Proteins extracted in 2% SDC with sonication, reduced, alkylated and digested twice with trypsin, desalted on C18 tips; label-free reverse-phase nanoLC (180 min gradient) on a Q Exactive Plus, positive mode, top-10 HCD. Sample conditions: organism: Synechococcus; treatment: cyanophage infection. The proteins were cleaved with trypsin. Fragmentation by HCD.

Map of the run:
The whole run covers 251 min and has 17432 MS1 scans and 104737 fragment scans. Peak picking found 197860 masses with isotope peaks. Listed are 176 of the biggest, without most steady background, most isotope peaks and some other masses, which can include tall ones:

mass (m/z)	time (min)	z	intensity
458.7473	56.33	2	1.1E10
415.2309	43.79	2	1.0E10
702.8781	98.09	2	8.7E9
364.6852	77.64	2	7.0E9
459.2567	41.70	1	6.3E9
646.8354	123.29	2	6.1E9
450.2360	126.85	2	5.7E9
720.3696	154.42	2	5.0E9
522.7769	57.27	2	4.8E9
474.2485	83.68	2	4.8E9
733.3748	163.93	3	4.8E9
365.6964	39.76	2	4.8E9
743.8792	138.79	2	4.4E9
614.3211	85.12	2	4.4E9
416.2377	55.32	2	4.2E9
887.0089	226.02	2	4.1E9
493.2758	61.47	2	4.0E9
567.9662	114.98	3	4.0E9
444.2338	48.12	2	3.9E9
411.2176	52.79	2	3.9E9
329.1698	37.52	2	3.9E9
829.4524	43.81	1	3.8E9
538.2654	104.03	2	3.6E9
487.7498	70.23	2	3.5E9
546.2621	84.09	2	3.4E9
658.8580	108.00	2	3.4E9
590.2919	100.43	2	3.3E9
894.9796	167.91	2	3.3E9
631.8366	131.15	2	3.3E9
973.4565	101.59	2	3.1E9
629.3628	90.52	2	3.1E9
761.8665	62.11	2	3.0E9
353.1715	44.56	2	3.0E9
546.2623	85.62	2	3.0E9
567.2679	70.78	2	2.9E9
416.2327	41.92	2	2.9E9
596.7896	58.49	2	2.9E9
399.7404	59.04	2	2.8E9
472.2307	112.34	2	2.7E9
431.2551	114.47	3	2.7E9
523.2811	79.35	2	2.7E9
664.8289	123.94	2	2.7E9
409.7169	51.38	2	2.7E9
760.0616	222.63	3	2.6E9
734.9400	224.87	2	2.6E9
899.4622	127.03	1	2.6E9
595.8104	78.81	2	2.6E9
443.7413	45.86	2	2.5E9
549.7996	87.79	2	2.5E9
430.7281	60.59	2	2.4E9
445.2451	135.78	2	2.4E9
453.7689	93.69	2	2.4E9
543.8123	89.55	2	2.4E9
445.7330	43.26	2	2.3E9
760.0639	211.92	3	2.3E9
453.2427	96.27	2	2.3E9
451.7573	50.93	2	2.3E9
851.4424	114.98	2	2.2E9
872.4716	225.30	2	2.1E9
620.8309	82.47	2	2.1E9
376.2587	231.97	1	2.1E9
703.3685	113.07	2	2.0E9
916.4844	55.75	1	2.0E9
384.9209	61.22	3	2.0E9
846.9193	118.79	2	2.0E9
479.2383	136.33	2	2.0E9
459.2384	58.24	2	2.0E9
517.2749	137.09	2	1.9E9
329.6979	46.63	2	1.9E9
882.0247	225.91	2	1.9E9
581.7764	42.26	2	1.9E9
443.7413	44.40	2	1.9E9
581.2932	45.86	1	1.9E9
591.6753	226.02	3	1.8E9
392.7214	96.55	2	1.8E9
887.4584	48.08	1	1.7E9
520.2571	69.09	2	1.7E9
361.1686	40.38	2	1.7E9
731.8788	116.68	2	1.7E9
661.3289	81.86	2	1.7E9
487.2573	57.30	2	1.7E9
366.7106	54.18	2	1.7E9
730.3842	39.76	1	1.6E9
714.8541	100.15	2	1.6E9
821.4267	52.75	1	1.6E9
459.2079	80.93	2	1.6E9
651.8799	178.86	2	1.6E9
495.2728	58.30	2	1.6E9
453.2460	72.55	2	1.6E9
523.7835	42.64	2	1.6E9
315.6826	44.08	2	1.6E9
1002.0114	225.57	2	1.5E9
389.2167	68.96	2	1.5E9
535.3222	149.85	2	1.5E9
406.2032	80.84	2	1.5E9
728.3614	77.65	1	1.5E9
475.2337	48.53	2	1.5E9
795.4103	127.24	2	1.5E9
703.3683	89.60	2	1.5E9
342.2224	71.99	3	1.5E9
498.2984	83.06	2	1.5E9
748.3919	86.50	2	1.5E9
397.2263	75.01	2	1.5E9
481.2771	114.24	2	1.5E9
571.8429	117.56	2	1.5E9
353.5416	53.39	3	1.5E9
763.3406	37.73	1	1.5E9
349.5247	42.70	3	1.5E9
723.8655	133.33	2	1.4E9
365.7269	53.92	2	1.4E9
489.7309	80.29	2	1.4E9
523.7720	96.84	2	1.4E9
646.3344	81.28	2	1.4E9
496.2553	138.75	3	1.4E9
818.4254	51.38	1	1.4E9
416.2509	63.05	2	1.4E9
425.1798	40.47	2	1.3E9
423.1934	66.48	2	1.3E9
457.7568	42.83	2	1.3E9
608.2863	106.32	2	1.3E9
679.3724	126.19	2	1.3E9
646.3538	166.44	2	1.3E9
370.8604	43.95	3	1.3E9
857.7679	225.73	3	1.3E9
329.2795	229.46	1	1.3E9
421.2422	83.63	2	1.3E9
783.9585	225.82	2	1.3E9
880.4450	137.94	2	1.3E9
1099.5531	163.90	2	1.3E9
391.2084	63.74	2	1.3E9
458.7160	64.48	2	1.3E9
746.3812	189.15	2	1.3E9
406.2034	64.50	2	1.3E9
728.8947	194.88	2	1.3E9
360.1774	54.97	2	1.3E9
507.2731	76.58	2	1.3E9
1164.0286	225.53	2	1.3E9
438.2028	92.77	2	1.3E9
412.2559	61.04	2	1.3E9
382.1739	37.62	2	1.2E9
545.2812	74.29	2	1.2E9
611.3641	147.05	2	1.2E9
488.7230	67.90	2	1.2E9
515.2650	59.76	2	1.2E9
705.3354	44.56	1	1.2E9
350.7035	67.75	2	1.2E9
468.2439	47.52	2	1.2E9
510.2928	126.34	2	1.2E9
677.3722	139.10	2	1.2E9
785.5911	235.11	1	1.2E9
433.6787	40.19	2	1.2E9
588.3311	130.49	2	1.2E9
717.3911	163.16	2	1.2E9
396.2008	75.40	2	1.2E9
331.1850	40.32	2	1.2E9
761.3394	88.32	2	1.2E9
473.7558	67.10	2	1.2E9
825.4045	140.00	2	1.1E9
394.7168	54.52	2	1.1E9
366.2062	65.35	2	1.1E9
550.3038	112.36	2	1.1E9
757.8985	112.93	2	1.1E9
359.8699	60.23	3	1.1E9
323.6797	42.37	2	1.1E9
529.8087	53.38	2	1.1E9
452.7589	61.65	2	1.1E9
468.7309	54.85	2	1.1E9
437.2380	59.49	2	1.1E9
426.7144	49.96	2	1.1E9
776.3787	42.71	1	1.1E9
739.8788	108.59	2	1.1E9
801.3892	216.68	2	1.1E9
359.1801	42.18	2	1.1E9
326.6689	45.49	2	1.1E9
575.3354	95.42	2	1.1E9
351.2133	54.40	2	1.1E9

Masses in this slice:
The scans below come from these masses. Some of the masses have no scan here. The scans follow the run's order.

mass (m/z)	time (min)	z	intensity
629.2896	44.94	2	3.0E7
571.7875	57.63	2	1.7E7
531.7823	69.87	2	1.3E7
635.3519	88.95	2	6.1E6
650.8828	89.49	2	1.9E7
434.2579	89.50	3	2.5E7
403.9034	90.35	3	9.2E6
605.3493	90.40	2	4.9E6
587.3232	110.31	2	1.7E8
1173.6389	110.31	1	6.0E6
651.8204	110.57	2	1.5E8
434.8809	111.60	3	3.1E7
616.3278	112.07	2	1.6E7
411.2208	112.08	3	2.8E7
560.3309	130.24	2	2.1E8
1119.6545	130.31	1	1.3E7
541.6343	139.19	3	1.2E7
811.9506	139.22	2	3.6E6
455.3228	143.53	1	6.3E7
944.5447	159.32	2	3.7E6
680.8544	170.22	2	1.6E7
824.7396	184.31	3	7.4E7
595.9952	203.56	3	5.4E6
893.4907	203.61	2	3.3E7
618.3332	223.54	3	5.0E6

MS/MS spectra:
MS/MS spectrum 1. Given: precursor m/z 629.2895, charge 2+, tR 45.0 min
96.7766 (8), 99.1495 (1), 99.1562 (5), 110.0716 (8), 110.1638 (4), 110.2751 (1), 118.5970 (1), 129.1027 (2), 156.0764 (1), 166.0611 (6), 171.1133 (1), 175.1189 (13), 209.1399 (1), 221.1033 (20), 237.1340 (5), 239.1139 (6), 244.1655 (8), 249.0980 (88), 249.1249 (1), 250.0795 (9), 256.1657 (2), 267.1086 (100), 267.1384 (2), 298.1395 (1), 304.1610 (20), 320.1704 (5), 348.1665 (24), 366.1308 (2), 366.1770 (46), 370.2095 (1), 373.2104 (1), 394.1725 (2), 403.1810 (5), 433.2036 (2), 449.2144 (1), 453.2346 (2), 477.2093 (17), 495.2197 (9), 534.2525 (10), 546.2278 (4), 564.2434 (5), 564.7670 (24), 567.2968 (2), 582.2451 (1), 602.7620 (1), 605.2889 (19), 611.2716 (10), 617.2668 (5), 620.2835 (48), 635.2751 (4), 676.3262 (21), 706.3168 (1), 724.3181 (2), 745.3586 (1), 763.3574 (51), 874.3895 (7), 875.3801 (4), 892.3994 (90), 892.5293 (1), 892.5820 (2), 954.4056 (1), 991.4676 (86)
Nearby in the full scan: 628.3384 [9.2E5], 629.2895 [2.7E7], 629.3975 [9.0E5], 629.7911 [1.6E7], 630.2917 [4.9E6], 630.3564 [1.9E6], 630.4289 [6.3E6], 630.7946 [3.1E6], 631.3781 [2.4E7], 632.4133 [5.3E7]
Sequence: EHGESLATEER, 99%
What each peak is: 110.0716 immonium H, 175.1189 y1, 239.1139 a2, 249.0980 b2-18, 267.1086 b2, 304.1610 y2, 373.2104 internal SLAT, 433.2036 y3, 534.2525 y4, 564.7670 y10^2, 605.2889 y5, 620.2835 p-18^2, 635.2751 b6-18, 706.3168 b7-18, 724.3181 b7, 991.4676 y9

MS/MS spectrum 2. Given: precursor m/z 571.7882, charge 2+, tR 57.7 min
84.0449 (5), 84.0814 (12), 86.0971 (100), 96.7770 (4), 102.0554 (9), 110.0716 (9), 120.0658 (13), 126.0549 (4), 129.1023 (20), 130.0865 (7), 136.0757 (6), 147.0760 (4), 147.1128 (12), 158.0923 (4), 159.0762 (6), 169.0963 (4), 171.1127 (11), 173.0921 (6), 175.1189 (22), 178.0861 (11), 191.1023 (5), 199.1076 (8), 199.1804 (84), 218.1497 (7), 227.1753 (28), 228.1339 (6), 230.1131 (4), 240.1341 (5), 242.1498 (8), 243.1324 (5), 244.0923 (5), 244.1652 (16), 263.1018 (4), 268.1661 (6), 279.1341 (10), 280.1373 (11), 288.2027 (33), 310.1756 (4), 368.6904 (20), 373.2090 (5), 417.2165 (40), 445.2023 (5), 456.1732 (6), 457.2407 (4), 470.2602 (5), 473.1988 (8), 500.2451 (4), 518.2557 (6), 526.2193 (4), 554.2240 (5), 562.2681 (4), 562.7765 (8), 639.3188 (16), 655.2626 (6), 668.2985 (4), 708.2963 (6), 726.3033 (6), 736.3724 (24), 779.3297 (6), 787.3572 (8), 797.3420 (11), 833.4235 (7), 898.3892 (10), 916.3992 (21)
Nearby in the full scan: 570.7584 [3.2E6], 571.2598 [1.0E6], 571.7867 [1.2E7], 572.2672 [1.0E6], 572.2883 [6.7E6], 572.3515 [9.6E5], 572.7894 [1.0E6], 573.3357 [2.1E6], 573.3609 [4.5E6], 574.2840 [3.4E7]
Sequence: IIETADHTAAT, 99%
What each peak is: 84.0449 immonium E-18, 86.0971 immonium L/I, 102.0554 y1-18, 110.0716 immonium H, 120.0658 y1, 173.0921 y2-18, 191.1023 y2, 199.1804 a2, 227.1753 b2, 243.1324 internal IE, 500.2451 y5, 562.7765 p-18^2, 668.2985 y7-18, 787.3572 y8, 898.3892 y9-18, 916.3992 y9

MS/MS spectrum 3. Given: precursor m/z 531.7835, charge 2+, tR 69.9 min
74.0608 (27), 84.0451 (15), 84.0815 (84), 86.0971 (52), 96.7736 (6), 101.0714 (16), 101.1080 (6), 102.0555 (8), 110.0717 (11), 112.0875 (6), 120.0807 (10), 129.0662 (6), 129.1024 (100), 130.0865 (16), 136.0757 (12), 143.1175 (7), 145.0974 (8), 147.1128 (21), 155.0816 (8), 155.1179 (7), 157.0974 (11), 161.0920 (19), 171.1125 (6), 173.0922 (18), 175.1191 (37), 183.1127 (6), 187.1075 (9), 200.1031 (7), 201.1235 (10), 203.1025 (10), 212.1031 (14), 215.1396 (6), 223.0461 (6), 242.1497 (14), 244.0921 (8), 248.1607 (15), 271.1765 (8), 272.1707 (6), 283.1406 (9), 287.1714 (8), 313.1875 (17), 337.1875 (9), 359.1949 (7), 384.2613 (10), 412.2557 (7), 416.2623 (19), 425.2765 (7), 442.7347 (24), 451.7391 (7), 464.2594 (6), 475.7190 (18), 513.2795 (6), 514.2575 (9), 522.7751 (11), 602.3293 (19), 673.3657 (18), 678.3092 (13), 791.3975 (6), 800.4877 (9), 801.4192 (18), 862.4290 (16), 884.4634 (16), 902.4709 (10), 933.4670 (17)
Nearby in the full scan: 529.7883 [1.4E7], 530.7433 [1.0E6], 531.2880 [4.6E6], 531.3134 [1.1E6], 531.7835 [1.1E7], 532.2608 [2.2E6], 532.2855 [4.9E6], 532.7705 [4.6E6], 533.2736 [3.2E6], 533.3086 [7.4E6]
Sequence: KGTPFAAQTAA, 99%
What each peak is: 74.0608 immonium T, 84.0451 immonium Q-17, 84.0815 immonium K-17, 101.0714 immonium Q, 101.1080 a1, 120.0807 immonium F, 161.0920 y2, 287.1714 b3, 337.1875 b7^2, 442.7347 b9-18^2, 451.7391 b9^2, 513.2795 b5-18, 522.7751 p-18^2, 602.3293 b6, 673.3657 b7, 801.4192 b8, 884.4634 b9-18, 902.4709 b9

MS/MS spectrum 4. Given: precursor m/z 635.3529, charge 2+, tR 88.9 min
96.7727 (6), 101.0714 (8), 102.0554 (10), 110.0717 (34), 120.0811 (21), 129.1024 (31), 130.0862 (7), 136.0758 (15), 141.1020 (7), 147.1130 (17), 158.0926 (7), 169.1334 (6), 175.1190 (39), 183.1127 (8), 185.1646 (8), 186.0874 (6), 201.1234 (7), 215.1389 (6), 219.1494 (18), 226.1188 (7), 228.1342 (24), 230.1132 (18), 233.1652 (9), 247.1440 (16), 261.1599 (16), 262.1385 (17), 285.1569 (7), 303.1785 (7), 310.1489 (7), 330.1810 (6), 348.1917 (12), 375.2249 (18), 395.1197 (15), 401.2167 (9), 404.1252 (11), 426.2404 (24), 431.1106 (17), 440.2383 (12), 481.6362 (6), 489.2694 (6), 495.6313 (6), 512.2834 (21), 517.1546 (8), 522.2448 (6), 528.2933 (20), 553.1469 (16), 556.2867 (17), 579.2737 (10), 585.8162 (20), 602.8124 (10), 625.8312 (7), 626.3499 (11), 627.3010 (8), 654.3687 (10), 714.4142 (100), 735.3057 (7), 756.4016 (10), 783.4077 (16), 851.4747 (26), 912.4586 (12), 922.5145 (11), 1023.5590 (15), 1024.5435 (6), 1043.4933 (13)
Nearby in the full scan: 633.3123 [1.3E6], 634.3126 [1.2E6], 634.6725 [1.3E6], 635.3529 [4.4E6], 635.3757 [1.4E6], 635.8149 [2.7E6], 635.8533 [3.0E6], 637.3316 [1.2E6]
Sequence: VFTAHPTEIVR, 99%
What each peak is: 102.0554 immonium E, 110.0717 immonium H, 120.0811 immonium F, 158.0926 y1-17, 175.1190 y1, 219.1494 a2, 247.1440 b2, 310.1489 internal TAH, 330.1810 b3-18, 348.1917 b3, 401.2167 b4-18, 426.2404 y7^2, 512.2834 y9^2, 528.2933 a5, 556.2867 b5, 585.8162 y10^2, 626.3499 p-18^2, 714.4142 y6, 851.4747 y7, 922.5145 y8, 1023.5590 y9

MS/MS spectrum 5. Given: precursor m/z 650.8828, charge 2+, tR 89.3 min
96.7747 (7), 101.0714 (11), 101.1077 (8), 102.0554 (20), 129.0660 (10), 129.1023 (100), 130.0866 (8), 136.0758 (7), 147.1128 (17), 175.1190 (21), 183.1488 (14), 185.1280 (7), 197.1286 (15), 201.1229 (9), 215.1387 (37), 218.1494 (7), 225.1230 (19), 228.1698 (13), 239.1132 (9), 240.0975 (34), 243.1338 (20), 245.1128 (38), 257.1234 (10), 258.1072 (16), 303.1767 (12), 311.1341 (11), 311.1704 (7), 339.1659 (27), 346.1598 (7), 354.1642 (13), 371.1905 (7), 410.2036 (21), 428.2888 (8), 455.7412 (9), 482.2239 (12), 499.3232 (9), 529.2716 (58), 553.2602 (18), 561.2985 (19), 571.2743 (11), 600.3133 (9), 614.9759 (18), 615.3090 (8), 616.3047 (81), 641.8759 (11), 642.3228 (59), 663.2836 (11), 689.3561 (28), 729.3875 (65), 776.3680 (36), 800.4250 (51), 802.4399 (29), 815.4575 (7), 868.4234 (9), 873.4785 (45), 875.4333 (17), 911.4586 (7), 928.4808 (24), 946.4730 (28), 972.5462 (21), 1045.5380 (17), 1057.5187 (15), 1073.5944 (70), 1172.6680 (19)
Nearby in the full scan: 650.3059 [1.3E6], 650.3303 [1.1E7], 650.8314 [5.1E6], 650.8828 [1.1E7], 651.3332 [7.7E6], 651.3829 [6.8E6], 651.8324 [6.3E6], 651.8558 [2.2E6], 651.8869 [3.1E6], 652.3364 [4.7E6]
Sequence: KVTVAIQGESLR, 99%
What each peak is: 101.0714 immonium Q, 101.1077 a1, 102.0554 immonium E, 175.1190 y1, 228.1698 b2, 428.2888 b4, 499.3232 b5, 561.2985 y5, 641.8759 p-18^2, 689.3561 y6, 802.4399 y7, 873.4785 y8, 972.5462 y9, 1073.5944 y10, 1172.6680 y11
Another precursor seems to contribute: QQVAVLEEEEK (2+), giving 147.1128 y1, 257.1234 b2, 663.2836 y5, 776.3680 y6, 875.4333 y7, 946.4730 y8, 1045.5380 y9

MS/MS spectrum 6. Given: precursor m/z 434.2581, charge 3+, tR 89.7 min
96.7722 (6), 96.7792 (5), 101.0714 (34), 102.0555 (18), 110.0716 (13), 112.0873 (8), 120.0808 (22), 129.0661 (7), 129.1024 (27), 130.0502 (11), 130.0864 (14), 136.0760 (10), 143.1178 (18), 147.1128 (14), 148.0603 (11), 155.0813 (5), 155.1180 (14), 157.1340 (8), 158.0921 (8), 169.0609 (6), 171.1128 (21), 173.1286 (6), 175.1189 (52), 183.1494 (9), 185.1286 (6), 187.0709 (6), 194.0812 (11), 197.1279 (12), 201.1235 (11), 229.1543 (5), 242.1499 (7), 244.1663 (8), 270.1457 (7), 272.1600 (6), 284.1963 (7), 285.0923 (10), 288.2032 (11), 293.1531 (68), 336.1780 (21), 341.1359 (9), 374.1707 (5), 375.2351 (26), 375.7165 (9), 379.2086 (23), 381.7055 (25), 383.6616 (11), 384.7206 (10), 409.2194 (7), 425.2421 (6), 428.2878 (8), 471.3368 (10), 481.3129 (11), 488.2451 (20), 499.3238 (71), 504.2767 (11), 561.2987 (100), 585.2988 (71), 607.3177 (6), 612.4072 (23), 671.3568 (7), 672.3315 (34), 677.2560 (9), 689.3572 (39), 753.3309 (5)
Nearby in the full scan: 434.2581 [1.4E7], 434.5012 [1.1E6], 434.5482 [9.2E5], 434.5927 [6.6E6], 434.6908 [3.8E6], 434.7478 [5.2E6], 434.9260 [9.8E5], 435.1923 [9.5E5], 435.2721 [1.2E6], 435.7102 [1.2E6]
The same neutral mass as scan 5, at another charge and at about the same time. The peaks in common include scan 5's b4, b5, y1, y5 and y6.
Sequence: KVTVAIQGESLR, 99%
What each peak is: 101.0714 immonium Q, 102.0555 immonium E, 112.0873 immonium R-17, 158.0921 y1-17, 175.1189 y1, 272.1600 internal TVA, 284.1963 internal VAI, 288.2032 y2, 336.1780 y6-18^2, 375.2351 y3, 428.2878 b4, 481.3129 b5-18, 499.3238 b5, 504.2767 y4, 561.2987 y5, 612.4072 b6, 672.3315 y6-17, 689.3572 y6

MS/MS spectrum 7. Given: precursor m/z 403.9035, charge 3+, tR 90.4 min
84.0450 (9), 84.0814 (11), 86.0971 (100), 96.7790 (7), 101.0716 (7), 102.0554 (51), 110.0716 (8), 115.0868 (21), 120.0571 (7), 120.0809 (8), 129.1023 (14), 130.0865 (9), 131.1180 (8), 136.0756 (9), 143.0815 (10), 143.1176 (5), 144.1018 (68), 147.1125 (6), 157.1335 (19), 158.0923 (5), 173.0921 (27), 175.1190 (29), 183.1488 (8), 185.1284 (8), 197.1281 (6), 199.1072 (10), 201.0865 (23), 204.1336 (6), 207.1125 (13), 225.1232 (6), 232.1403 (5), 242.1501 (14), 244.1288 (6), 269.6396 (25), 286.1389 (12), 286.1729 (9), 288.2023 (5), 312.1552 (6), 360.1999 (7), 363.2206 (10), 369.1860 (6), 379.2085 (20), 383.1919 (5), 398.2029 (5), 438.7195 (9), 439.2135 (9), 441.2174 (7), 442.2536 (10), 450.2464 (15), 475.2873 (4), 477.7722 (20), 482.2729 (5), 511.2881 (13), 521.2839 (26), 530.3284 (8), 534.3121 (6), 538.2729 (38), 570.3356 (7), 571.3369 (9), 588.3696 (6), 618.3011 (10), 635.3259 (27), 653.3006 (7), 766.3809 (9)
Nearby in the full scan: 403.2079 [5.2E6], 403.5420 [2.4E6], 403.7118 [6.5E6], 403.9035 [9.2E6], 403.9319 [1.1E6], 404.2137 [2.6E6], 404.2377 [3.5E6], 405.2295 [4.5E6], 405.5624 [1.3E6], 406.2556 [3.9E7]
Sequence: AAIASAHLTGLGK, 95%
What each peak is: 84.0814 immonium K-17, 86.0971 immonium L/I, 110.0716 immonium H, 115.0868 a2, 129.1023 y1-18, 130.0865 y1-17, 143.0815 b2, 147.1125 y1, 204.1336 y2, 286.1729 y6-17^2, 363.2206 y7^2, 442.2536 y9^2, 475.2873 y5, 477.7722 y10^2, 534.3121 y11^2, 588.3696 y6

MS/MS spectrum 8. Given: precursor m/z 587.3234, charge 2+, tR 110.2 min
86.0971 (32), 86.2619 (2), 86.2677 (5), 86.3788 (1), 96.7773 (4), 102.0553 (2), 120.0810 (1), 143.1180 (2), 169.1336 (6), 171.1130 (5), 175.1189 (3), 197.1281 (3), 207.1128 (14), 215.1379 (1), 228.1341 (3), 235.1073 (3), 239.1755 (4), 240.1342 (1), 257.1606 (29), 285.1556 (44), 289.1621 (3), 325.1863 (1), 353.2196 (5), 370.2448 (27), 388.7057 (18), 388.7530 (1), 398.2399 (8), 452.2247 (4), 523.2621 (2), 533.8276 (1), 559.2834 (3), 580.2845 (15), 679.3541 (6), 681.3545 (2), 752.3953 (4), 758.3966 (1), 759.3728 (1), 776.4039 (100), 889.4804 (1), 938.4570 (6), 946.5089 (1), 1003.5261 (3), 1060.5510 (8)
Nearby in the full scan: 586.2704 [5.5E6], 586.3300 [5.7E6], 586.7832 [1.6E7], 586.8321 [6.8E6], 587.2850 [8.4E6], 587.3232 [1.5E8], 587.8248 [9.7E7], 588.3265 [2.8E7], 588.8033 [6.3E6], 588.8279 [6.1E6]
Sequence: IGGGLPVGAYGGR, 99%
What each peak is: 86.0971 immonium L/I, 143.1180 a2, 169.1336 internal PV-28, 171.1130 b2, 175.1189 y1, 197.1281 internal PV, 207.1128 internal AY-28, 228.1341 b3, 235.1073 internal AY, 257.1606 a4, 285.1556 b4, 289.1621 y3, 325.1863 internal GGLP, 370.2448 a5, 388.7057 y8^2, 398.2399 b5, 452.2247 y4, 523.2621 y5, 580.2845 y6, 679.3541 y7, 759.3728 y8-17, 776.4039 y8, 889.4804 y9, 946.5089 y10, 1003.5261 y11, 1060.5510 y12

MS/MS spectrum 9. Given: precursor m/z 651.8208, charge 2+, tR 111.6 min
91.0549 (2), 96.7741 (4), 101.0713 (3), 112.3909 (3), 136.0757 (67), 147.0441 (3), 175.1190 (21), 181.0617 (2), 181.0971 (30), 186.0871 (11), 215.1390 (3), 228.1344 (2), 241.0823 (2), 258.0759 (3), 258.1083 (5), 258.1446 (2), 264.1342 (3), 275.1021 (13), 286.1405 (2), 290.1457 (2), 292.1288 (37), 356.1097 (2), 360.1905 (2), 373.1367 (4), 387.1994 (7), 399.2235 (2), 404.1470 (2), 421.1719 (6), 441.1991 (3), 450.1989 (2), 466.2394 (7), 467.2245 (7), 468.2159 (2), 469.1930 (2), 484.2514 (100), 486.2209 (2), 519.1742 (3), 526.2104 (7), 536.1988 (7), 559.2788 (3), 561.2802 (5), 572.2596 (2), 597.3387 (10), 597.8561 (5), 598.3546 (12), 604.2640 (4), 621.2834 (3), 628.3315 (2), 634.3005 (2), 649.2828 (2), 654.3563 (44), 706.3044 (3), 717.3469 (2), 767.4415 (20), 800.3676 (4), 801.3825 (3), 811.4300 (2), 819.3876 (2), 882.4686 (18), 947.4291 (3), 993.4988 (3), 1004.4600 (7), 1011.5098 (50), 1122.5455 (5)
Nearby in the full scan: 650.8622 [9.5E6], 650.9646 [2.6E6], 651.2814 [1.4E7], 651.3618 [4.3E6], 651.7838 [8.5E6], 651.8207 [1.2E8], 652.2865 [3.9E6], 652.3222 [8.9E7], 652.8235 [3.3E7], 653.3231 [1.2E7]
Sequence: ANIGFEVMHER, 90%
What each peak is: 175.1190 y1, 186.0871 b2, 559.2788 y9^2, 572.2596 y4, 800.3676 y6, 801.3825 y6 M+1, 947.4291 y7, 1004.4600 y8

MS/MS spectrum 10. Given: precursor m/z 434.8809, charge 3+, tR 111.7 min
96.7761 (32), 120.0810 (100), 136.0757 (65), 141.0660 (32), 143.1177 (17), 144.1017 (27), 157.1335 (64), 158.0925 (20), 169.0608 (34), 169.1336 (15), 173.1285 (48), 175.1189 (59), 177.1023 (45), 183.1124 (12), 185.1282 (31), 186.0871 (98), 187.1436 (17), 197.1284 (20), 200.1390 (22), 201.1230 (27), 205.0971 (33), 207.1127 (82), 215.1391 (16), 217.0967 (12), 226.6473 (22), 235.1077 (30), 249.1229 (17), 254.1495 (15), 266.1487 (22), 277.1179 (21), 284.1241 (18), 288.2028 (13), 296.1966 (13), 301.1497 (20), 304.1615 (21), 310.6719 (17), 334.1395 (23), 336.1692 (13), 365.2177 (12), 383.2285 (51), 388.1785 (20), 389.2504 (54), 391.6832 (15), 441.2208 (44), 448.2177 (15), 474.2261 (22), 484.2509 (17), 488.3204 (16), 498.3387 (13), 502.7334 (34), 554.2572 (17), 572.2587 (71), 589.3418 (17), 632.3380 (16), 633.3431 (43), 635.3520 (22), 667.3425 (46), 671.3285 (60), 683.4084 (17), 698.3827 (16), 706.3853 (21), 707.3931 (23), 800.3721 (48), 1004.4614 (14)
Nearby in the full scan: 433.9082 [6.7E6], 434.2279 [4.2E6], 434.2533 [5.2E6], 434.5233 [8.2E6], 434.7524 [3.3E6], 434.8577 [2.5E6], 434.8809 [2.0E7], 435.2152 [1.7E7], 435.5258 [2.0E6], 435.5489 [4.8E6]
Same neutral mass as scan 9, in a different charge state and at about the same time. Shared peaks include that scan's b2, y1, y4, y6 and y8.
Sequence: ANIGFEVMHER, 99%
What each peak is: 120.0810 immonium F, 158.0925 a2, 169.0608 b2-17, 175.1189 y1, 186.0871 b2, 304.1615 y2, 334.1395 internal GFE, 336.1692 y5^2, 391.6832 y6-18^2, 441.2208 y3, 474.2261 y7^2, 502.7334 y8^2, 554.2572 y4-18, 572.2587 y4, 671.3285 y5, 800.3721 y6, 1004.4614 y8

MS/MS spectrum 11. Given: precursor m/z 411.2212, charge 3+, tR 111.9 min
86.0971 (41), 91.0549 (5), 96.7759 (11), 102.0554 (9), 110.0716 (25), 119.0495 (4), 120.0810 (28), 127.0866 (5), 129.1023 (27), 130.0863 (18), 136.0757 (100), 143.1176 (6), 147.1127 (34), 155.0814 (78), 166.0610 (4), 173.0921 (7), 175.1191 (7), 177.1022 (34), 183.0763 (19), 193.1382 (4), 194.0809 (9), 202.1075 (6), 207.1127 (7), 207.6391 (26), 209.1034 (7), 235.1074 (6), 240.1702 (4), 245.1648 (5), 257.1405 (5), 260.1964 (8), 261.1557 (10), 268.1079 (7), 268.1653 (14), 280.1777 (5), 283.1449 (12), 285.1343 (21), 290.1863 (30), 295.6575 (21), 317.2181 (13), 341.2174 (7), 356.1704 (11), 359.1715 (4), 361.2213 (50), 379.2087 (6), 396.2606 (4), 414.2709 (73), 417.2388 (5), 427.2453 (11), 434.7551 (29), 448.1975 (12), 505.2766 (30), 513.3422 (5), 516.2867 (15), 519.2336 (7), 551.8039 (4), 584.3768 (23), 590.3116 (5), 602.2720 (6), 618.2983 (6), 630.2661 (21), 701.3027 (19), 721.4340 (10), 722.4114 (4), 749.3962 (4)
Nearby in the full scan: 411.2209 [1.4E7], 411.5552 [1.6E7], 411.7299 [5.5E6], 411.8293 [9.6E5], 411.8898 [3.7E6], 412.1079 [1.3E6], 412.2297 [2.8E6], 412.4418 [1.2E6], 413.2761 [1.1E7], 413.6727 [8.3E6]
Sequence: EAYFHAVPGIK, 75%; alternatively EAYFHAVPGLK, 25%
What each peak is for the leading candidate: 86.0971 immonium L/I, 102.0554 a1, 110.0716 immonium H, 120.0810 immonium F, 127.0866 internal PG-28, 129.1023 y1-18, 130.0863 y1-17, 136.0757 immonium Y, 147.1127 y1, 155.0814 internal PG, 173.0921 a2, 183.0763 b2-18, 207.1127 internal AY-28, 207.6391 y4^2, 209.1034 internal HA, 235.1074 internal AY, 257.1405 internal FH-28, 260.1964 y2, 268.1653 internal AVP, 285.1343 internal FH, 317.2181 y3, 356.1704 internal FHA, 361.2213 y7^2, 396.2606 y4-18, 414.2709 y4, 434.7551 y8^2, 448.1975 internal YFH, 513.3422 y5, 516.2867 y9^2, 519.2336 internal AYFH, 551.8039 y10^2, 584.3768 y6, 630.2661 b5-18, 701.3027 b6-18, 721.4340 y7

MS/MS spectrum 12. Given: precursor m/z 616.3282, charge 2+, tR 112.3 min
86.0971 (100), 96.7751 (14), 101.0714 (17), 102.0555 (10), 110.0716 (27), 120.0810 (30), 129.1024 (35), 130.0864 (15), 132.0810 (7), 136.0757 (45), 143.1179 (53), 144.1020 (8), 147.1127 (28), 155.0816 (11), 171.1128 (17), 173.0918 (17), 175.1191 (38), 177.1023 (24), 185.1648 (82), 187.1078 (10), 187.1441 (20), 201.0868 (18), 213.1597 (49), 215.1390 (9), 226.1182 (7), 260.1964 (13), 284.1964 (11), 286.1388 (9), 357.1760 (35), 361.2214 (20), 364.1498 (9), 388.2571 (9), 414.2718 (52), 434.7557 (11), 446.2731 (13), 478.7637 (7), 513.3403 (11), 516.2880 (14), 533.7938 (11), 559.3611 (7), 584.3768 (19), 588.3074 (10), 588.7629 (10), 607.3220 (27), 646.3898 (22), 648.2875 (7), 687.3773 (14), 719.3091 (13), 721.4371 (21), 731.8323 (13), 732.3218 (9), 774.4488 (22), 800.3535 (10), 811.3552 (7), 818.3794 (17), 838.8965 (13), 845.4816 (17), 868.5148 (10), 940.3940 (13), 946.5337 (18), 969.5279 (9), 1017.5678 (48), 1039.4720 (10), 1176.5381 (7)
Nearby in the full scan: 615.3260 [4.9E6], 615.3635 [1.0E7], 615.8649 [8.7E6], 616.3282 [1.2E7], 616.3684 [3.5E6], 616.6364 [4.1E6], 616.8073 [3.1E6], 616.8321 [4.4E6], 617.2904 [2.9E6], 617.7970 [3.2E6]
Sequence: EAYFHAVPGIK, 75%; alternatively EAYFHAVPGLK, 25%
What each peak is for the leading candidate: 86.0971 immonium L/I, 102.0555 a1, 110.0716 immonium H, 120.0810 immonium F, 129.1024 y1-18, 130.0864 y1-17, 136.0757 immonium Y, 143.1179 internal AV-28, 147.1127 y1, 155.0816 internal PG, 171.1128 internal AV, 173.0918 a2, 201.0868 b2, 260.1964 y2, 361.2214 y7^2, 364.1498 b3, 414.2718 y4, 434.7557 y8^2, 513.3403 y5, 516.2880 y9^2, 584.3768 y6, 607.3220 p-18^2, 719.3091 b6, 721.4371 y7, 818.3794 b7

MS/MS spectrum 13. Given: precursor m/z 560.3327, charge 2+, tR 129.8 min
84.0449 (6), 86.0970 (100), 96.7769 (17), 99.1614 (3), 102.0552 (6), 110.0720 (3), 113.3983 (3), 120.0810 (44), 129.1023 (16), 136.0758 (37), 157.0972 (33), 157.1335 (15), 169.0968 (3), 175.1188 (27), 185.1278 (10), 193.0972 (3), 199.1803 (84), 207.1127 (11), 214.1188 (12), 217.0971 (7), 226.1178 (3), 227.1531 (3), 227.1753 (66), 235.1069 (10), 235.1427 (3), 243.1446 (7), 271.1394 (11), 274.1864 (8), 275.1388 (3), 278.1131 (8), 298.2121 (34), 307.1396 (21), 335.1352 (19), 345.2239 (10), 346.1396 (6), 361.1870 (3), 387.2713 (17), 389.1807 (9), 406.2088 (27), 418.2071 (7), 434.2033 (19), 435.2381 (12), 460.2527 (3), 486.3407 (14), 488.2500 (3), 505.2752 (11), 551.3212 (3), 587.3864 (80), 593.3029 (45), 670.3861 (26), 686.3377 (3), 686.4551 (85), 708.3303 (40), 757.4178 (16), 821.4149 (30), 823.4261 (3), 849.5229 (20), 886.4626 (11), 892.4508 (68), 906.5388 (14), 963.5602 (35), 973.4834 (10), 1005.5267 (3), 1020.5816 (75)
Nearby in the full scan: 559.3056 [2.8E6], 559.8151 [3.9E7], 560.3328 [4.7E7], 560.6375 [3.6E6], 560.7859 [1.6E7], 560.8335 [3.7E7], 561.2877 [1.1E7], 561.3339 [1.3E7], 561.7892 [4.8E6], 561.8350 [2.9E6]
Sequence: VGGGYVTVLVR, 99%
What each peak is: 86.0970 immonium L/I, 129.1023 a2, 136.0758 immonium Y, 157.0972 b2, 175.1188 y1, 214.1188 b3, 243.1446 a4, 271.1394 b4, 274.1864 y2, 278.1131 internal GGY, 335.1352 internal GGGY, 387.2713 y3, 406.2088 a5, 434.2033 b5, 486.3407 y4, 551.3212 p-18^2, 587.3864 y5, 686.4551 y6, 849.5229 y7, 906.5388 y8, 963.5602 y9, 1020.5816 y10

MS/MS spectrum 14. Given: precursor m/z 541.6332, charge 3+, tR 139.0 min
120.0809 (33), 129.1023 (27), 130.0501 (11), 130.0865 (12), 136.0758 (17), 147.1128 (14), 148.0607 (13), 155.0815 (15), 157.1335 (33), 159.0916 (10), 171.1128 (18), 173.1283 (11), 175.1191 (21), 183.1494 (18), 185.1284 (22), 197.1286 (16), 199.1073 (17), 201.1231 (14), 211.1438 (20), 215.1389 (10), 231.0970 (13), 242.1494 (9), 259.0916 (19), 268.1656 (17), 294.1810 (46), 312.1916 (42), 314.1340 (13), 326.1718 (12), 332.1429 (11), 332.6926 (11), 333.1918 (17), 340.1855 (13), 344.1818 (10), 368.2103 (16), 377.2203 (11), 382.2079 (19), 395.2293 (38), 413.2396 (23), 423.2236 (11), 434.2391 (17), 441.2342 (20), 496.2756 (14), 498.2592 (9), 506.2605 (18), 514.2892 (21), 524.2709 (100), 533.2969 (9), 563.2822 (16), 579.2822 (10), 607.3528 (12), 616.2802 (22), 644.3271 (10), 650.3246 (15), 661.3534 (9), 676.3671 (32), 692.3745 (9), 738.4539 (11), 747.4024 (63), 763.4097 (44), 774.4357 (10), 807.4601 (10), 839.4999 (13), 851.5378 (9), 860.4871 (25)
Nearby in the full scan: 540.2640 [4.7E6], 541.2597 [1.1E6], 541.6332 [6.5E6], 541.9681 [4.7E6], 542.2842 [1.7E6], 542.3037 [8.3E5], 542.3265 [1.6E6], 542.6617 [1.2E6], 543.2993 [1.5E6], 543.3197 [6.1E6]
Sequence: KHSPELAIALETWK, 99%
What each peak is: 129.1023 y1-18, 130.0865 y1-17, 147.1128 y1, 159.0916 immonium W, 314.1340 internal SPE, 326.1718 internal LET-18, 333.1918 y2, 340.1855 internal PEL, 344.1818 internal LET, 382.2079 b7^2, 434.2391 y3, 514.2892 y9-17^2, 563.2822 y4, 579.2822 b5, 676.3671 y5, 692.3745 b6, 747.4024 y6, 763.4097 b7, 860.4871 y7

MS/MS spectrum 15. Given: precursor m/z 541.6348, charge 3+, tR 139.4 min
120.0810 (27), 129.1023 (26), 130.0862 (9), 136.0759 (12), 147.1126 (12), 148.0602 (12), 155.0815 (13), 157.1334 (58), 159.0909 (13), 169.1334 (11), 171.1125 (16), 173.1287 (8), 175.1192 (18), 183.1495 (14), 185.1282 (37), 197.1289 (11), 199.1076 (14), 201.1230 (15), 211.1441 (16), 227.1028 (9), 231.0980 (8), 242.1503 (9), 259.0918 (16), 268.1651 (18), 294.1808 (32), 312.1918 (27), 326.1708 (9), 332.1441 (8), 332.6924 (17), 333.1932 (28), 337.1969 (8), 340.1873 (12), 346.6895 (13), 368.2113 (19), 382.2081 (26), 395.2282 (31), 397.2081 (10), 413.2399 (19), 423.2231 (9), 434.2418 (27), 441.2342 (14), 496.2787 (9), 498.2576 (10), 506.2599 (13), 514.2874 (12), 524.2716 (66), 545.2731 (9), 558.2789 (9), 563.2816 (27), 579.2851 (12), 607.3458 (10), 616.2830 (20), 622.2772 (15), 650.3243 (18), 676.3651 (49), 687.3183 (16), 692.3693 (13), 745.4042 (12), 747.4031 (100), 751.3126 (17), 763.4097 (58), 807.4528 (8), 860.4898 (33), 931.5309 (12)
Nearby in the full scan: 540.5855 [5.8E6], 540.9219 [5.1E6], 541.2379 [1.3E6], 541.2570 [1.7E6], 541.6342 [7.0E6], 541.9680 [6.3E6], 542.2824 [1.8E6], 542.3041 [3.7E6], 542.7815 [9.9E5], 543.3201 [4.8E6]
The same precursor as scan 14 and at about the same time. The peaks in common include that scan's b7^2, y1, y2, y3, y4, y5, y6 and y7.
Sequence: KHSPELAIALETWK, 99%
What each peak is: 129.1023 y1-18, 130.0862 y1-17, 147.1126 y1, 159.0909 immonium W, 333.1932 y2, 340.1873 internal PEL, 346.6895 b6^2, 382.2081 b7^2, 434.2418 y3, 545.2731 y4-18, 563.2816 y4, 579.2851 b5, 676.3651 y5, 692.3693 b6, 745.4042 b7-18, 747.4031 y6, 763.4097 b7, 860.4898 y7, 931.5309 y8

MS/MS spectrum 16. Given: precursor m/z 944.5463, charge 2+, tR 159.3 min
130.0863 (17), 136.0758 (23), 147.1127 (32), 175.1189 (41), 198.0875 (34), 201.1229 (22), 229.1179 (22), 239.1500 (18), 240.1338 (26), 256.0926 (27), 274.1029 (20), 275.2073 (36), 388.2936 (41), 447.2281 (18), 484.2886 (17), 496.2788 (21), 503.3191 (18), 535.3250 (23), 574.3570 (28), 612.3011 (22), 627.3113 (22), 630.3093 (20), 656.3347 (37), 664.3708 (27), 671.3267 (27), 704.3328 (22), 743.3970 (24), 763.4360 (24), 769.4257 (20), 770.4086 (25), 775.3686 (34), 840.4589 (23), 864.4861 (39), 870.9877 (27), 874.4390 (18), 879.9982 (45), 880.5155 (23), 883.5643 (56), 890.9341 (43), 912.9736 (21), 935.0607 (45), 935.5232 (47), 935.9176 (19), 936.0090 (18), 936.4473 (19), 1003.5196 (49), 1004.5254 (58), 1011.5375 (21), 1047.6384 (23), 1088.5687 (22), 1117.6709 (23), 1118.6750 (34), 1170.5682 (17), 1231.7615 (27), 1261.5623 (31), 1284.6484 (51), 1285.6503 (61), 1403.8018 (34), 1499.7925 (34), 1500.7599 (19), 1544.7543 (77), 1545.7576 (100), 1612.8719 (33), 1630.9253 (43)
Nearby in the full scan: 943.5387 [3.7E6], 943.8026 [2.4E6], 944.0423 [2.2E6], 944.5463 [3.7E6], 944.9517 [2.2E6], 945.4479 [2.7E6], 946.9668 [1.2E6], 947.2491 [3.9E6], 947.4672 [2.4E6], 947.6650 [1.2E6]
Sequence: KEGGLGDLAYPLVADLKK via the M+1 peak, 85%
What each peak is: 130.0863 y1-17, 136.0758 immonium Y, 147.1127 y1, 240.1338 b2-18, 275.2073 y2, 388.2936 y3, 496.2788 internal PLVAD, 503.3191 y4, 574.3570 y5, 770.4086 b8, 870.9877 b17^2, 879.9982 y17^2, 883.5643 y8, 935.5232 p-17^2, 936.0090 p-17^2 M+1, 1004.5254 b10, 1117.6709 y10, 1118.6750 y10 M+1, 1499.7925 b15, 1612.8719 b16

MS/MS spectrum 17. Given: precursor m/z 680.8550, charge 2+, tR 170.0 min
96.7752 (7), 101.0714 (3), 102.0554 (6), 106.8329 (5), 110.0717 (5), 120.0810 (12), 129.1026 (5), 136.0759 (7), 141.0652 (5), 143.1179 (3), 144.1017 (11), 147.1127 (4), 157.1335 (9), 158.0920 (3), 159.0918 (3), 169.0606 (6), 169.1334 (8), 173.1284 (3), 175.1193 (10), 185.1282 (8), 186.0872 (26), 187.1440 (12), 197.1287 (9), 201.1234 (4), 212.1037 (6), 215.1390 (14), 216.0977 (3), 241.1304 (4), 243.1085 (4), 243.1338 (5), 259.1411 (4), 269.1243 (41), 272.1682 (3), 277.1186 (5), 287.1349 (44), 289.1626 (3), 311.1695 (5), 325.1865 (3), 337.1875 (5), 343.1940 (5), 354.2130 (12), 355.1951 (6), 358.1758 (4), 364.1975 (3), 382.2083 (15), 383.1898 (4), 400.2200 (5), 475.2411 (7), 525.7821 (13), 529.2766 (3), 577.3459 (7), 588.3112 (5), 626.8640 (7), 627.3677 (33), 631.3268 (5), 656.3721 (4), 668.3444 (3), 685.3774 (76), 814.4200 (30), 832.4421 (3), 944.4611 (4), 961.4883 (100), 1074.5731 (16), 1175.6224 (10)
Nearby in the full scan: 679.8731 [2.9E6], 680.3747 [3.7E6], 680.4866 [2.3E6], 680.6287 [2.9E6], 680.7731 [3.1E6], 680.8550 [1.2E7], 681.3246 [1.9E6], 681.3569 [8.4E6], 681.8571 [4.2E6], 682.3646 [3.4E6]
Sequence: ANTIFEPIWNR, 99%
What each peak is: 102.0554 immonium E, 120.0810 immonium F, 158.0920 a2, 159.0918 immonium W, 169.0606 b2-17, 175.1193 y1, 186.0872 b2, 187.1440 internal TI-28, 197.1287 internal TI-18, 215.1390 internal TI, 216.0977 internal NT, 259.1411 a3, 269.1243 b3-18, 277.1186 internal FE, 287.1349 b3, 289.1626 y2, 343.1940 y5^2, 382.2083 b4-18, 383.1898 b4-17, 400.2200 b4, 475.2411 y3, 529.2766 b5-18, 685.3774 y5, 814.4200 y6, 944.4611 y7-17, 961.4883 y7, 1074.5731 y8, 1175.6224 y9

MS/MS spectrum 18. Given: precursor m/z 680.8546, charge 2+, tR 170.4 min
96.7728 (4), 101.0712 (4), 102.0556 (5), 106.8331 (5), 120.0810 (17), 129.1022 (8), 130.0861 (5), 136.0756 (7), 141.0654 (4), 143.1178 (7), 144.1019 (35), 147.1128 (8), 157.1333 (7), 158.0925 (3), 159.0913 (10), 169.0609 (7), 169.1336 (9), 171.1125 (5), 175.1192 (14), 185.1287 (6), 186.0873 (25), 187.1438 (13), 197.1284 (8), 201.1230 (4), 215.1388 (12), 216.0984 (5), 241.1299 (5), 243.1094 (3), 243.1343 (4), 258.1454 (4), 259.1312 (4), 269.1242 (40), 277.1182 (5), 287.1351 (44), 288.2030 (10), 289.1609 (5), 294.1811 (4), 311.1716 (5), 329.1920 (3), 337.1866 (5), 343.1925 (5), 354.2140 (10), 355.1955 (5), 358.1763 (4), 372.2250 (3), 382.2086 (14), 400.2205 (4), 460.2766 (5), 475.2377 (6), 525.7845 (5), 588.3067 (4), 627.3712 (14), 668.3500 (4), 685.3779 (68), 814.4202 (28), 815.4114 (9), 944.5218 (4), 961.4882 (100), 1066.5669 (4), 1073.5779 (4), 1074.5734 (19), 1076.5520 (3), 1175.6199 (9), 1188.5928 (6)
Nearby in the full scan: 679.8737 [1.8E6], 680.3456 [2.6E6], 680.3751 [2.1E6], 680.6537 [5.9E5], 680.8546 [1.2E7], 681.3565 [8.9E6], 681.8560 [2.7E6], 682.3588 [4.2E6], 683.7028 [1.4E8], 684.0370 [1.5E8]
The same precursor as scan 17 and at about the same time. Shared peaks include that scan's y2, y3, y5, y5^2, y6, y7, y8 and y9.
Sequence: ANTIFEPIWNR, 99%
What each peak is: 102.0556 immonium E, 120.0810 immonium F, 158.0925 a2, 159.0913 immonium W, 169.0609 b2-17, 175.1192 y1, 186.0873 b2, 187.1438 internal TI-28, 197.1284 internal TI-18, 215.1388 internal TI, 216.0984 internal NT, 269.1242 b3-18, 277.1182 internal FE, 287.1351 b3, 289.1609 y2, 343.1925 y5^2, 372.2250 a4, 382.2086 b4-18, 400.2205 b4, 475.2377 y3, 668.3500 y5-17, 685.3779 y5, 814.4202 y6, 815.4114 y6 M+1, 961.4882 y7, 1074.5734 y8, 1175.6199 y9

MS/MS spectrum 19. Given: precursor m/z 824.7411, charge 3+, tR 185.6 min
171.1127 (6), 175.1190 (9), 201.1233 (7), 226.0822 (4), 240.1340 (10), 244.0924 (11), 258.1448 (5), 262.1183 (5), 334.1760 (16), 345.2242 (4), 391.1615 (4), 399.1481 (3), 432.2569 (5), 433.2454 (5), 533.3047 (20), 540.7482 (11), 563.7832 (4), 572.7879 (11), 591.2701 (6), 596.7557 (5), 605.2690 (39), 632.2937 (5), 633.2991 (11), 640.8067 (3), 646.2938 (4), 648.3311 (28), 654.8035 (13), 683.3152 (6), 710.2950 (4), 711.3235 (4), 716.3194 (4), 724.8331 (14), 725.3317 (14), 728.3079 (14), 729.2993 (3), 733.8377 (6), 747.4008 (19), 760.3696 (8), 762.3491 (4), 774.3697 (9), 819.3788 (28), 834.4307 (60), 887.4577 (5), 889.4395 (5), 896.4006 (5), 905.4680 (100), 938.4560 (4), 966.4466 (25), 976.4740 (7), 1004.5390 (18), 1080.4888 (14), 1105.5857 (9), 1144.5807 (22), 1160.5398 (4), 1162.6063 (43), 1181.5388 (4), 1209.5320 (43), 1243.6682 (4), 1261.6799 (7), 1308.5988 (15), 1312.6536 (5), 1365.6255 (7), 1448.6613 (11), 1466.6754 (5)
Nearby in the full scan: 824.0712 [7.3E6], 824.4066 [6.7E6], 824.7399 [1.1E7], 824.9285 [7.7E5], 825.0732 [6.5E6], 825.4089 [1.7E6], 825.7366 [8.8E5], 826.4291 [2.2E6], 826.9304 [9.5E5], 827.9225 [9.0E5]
Sequence: DFREQFGSQNVGLMTGDLSVNR via the M+2 peak, 60%
What each peak is: 175.1190 y1, 572.7879 y11-18^2, 596.7557 b10-17^2, 605.2690 b10^2, 646.2938 b11-17^2, 654.8035 b11^2, 683.3152 b12^2, 889.4395 y17-17^2, 1105.5857 y10, 1144.5807 y11-18, 1162.6063 y11, 1181.5388 a10, 1209.5320 b10, 1243.6682 y12-18, 1308.5988 b11, 1365.6255 b12

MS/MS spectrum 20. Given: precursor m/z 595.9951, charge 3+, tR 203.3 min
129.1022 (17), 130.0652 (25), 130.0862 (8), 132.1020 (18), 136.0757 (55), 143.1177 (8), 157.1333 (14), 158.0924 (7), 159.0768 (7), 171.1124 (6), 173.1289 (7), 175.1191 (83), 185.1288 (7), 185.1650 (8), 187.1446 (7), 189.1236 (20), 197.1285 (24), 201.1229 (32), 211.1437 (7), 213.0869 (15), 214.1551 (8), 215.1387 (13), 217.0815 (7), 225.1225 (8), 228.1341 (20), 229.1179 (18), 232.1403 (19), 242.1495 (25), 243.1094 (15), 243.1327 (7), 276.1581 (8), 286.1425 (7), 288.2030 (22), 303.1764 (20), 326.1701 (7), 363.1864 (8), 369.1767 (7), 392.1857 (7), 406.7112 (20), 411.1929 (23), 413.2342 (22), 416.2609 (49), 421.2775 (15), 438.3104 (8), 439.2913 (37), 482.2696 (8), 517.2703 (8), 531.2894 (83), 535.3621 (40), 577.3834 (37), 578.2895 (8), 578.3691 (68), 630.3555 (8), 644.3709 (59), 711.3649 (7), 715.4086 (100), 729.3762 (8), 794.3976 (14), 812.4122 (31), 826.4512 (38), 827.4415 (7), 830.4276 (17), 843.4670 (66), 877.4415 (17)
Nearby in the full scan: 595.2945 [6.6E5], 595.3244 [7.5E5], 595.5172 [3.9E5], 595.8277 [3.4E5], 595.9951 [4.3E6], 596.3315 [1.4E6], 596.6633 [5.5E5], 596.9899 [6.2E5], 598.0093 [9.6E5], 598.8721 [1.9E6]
Sequence: QIGSLTETLQAIDLAGR, 99%
What each peak is: 143.1177 internal IG-28, 157.1333 internal AI-28, 158.0924 y1-17, 171.1124 internal IG, 173.1289 internal SL-28, 175.1191 y1, 185.1288 internal AI, 187.1446 internal LT-28, 197.1285 internal LT-18, 201.1229 internal SL, 214.1551 a2, 215.1387 internal LT, 225.1225 b2-17, 229.1179 internal ID, 232.1403 y2, 242.1495 b2, 303.1764 y3, 369.1767 b4-17, 413.2342 y8-18^2, 416.2609 y4, 531.2894 y5, 644.3709 y6, 711.3649 b7-18, 715.4086 y7, 729.3762 b7, 812.4122 b8-18, 830.4276 b8, 843.4670 y8

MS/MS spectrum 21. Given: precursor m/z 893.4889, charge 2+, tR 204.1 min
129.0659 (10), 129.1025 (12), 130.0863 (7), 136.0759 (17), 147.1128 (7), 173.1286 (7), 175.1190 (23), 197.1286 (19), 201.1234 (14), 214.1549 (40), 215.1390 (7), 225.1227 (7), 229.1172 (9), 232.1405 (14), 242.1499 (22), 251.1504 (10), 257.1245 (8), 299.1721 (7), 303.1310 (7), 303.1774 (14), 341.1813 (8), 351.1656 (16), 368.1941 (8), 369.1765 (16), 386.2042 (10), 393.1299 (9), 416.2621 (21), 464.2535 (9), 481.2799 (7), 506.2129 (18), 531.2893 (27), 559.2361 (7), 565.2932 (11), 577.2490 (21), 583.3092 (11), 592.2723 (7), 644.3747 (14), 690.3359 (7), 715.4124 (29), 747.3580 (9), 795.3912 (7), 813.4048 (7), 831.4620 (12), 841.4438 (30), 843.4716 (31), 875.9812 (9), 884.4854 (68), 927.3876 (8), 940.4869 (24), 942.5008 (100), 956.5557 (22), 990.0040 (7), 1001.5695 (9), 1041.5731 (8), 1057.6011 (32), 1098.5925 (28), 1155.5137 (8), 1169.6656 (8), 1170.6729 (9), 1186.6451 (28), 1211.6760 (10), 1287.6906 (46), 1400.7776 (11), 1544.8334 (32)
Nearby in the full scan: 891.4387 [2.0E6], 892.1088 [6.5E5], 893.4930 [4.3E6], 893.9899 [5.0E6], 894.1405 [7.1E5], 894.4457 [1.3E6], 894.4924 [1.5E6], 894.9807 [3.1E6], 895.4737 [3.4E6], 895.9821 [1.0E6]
The same neutral mass as scan 20, at another charge. The peaks in common include scan 20's y1, y2, y3, y4, y5, y6, y7 and y8.
Sequence: QIGSLTETLQAIDLAGR, 99%
What each peak is: 129.0659 internal AG, 173.1286 internal SL-28, 175.1190 y1, 197.1286 internal LT-18, 201.1234 internal SL, 214.1549 a2, 215.1390 internal LT, 225.1227 b2-17, 229.1172 internal ID, 232.1405 y2, 242.1499 b2, 299.1721 b3, 303.1774 y3, 368.1941 b4-18, 369.1765 b4-17, 386.2042 b4, 416.2621 y4, 481.2799 b5-18, 531.2893 y5, 583.3092 b6-17, 644.3747 y6, 715.4124 y7, 813.4048 b8-17, 843.4716 y8, 884.4854 p-18^2, 956.5557 y9, 1057.6011 y10, 1186.6451 y11, 1287.6906 y12, 1400.7776 y13, 1544.8334 y15

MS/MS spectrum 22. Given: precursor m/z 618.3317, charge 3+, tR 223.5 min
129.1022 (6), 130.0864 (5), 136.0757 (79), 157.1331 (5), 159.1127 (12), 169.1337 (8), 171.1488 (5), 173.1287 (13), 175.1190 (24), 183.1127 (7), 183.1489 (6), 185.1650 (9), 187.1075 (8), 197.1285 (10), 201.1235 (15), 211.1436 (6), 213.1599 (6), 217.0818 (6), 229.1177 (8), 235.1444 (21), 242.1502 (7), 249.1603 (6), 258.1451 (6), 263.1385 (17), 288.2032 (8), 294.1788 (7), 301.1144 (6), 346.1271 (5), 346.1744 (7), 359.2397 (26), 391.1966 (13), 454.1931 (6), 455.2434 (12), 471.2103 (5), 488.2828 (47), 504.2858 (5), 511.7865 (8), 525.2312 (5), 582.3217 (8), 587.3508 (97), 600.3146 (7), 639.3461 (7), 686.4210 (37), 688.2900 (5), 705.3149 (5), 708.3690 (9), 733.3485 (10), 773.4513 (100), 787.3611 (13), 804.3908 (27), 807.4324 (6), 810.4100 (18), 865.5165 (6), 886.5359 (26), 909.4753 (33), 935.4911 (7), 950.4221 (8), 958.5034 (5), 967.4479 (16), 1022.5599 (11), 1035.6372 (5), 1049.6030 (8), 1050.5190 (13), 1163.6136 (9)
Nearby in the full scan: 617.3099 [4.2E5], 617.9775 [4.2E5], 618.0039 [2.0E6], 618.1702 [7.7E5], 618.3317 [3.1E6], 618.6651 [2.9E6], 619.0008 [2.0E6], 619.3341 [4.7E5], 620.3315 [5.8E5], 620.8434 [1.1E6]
Sequence: YVQLNDAYLSVVEALR, 99%
What each peak is: 136.0757 immonium Y, 159.1127 internal SV-28, 173.1287 internal LS-28, 175.1190 y1, 183.1127 internal LS-18, 187.1075 internal SV, 201.1235 internal LS, 229.1177 internal VE, 235.1444 a2, 242.1502 internal QL, 263.1385 b2, 288.2032 y2, 294.1788 y5^2, 301.1144 internal NDA, 359.2397 y3, 391.1966 b3, 488.2828 y4, 504.2858 b4, 587.3508 y5, 600.3146 b5-18, 686.4210 y6, 733.3485 b6, 773.4513 y7, 787.3611 b7-17, 804.3908 b7, 886.5359 y8, 950.4221 b8-17, 967.4479 b8, 1049.6030 y9

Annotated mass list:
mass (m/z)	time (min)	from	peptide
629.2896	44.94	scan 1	EHGESLATEER
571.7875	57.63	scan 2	IIETADHTAAT
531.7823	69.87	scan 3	KGTPFAAQTAA
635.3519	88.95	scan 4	VFTAHPTEIVR
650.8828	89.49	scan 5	KVTVAIQGESLR
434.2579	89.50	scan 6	KVTVAIQGESLR
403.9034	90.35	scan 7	AAIASAHLTGLGK
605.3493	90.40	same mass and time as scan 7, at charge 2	AAIASAHLTGLGK
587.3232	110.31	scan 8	IGGGLPVGAYGGR
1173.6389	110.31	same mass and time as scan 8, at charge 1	IGGGLPVGAYGGR
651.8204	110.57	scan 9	ANIGFEVMHER
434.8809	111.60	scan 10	ANIGFEVMHER
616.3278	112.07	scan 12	EAYFHAVPGIK (I or L uncertain)
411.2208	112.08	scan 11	EAYFHAVPGIK (I or L uncertain)
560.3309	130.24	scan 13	VGGGYVTVLVR
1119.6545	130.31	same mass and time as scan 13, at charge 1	VGGGYVTVLVR
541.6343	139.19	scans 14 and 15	KHSPELAIALETWK
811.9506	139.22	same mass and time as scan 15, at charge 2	KHSPELAIALETWK
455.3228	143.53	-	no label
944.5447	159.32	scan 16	KEGGLGDLAYPLVADLKK via the M+1 peak
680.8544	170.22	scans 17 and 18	ANTIFEPIWNR
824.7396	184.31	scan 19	DFREQFGSQNVGLMTGDLSVNR via the M+2 peak (uncertain)
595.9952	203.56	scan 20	QIGSLTETLQAIDLAGR
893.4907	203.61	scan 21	QIGSLTETLQAIDLAGR
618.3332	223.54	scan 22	YVQLNDAYLSVVEALR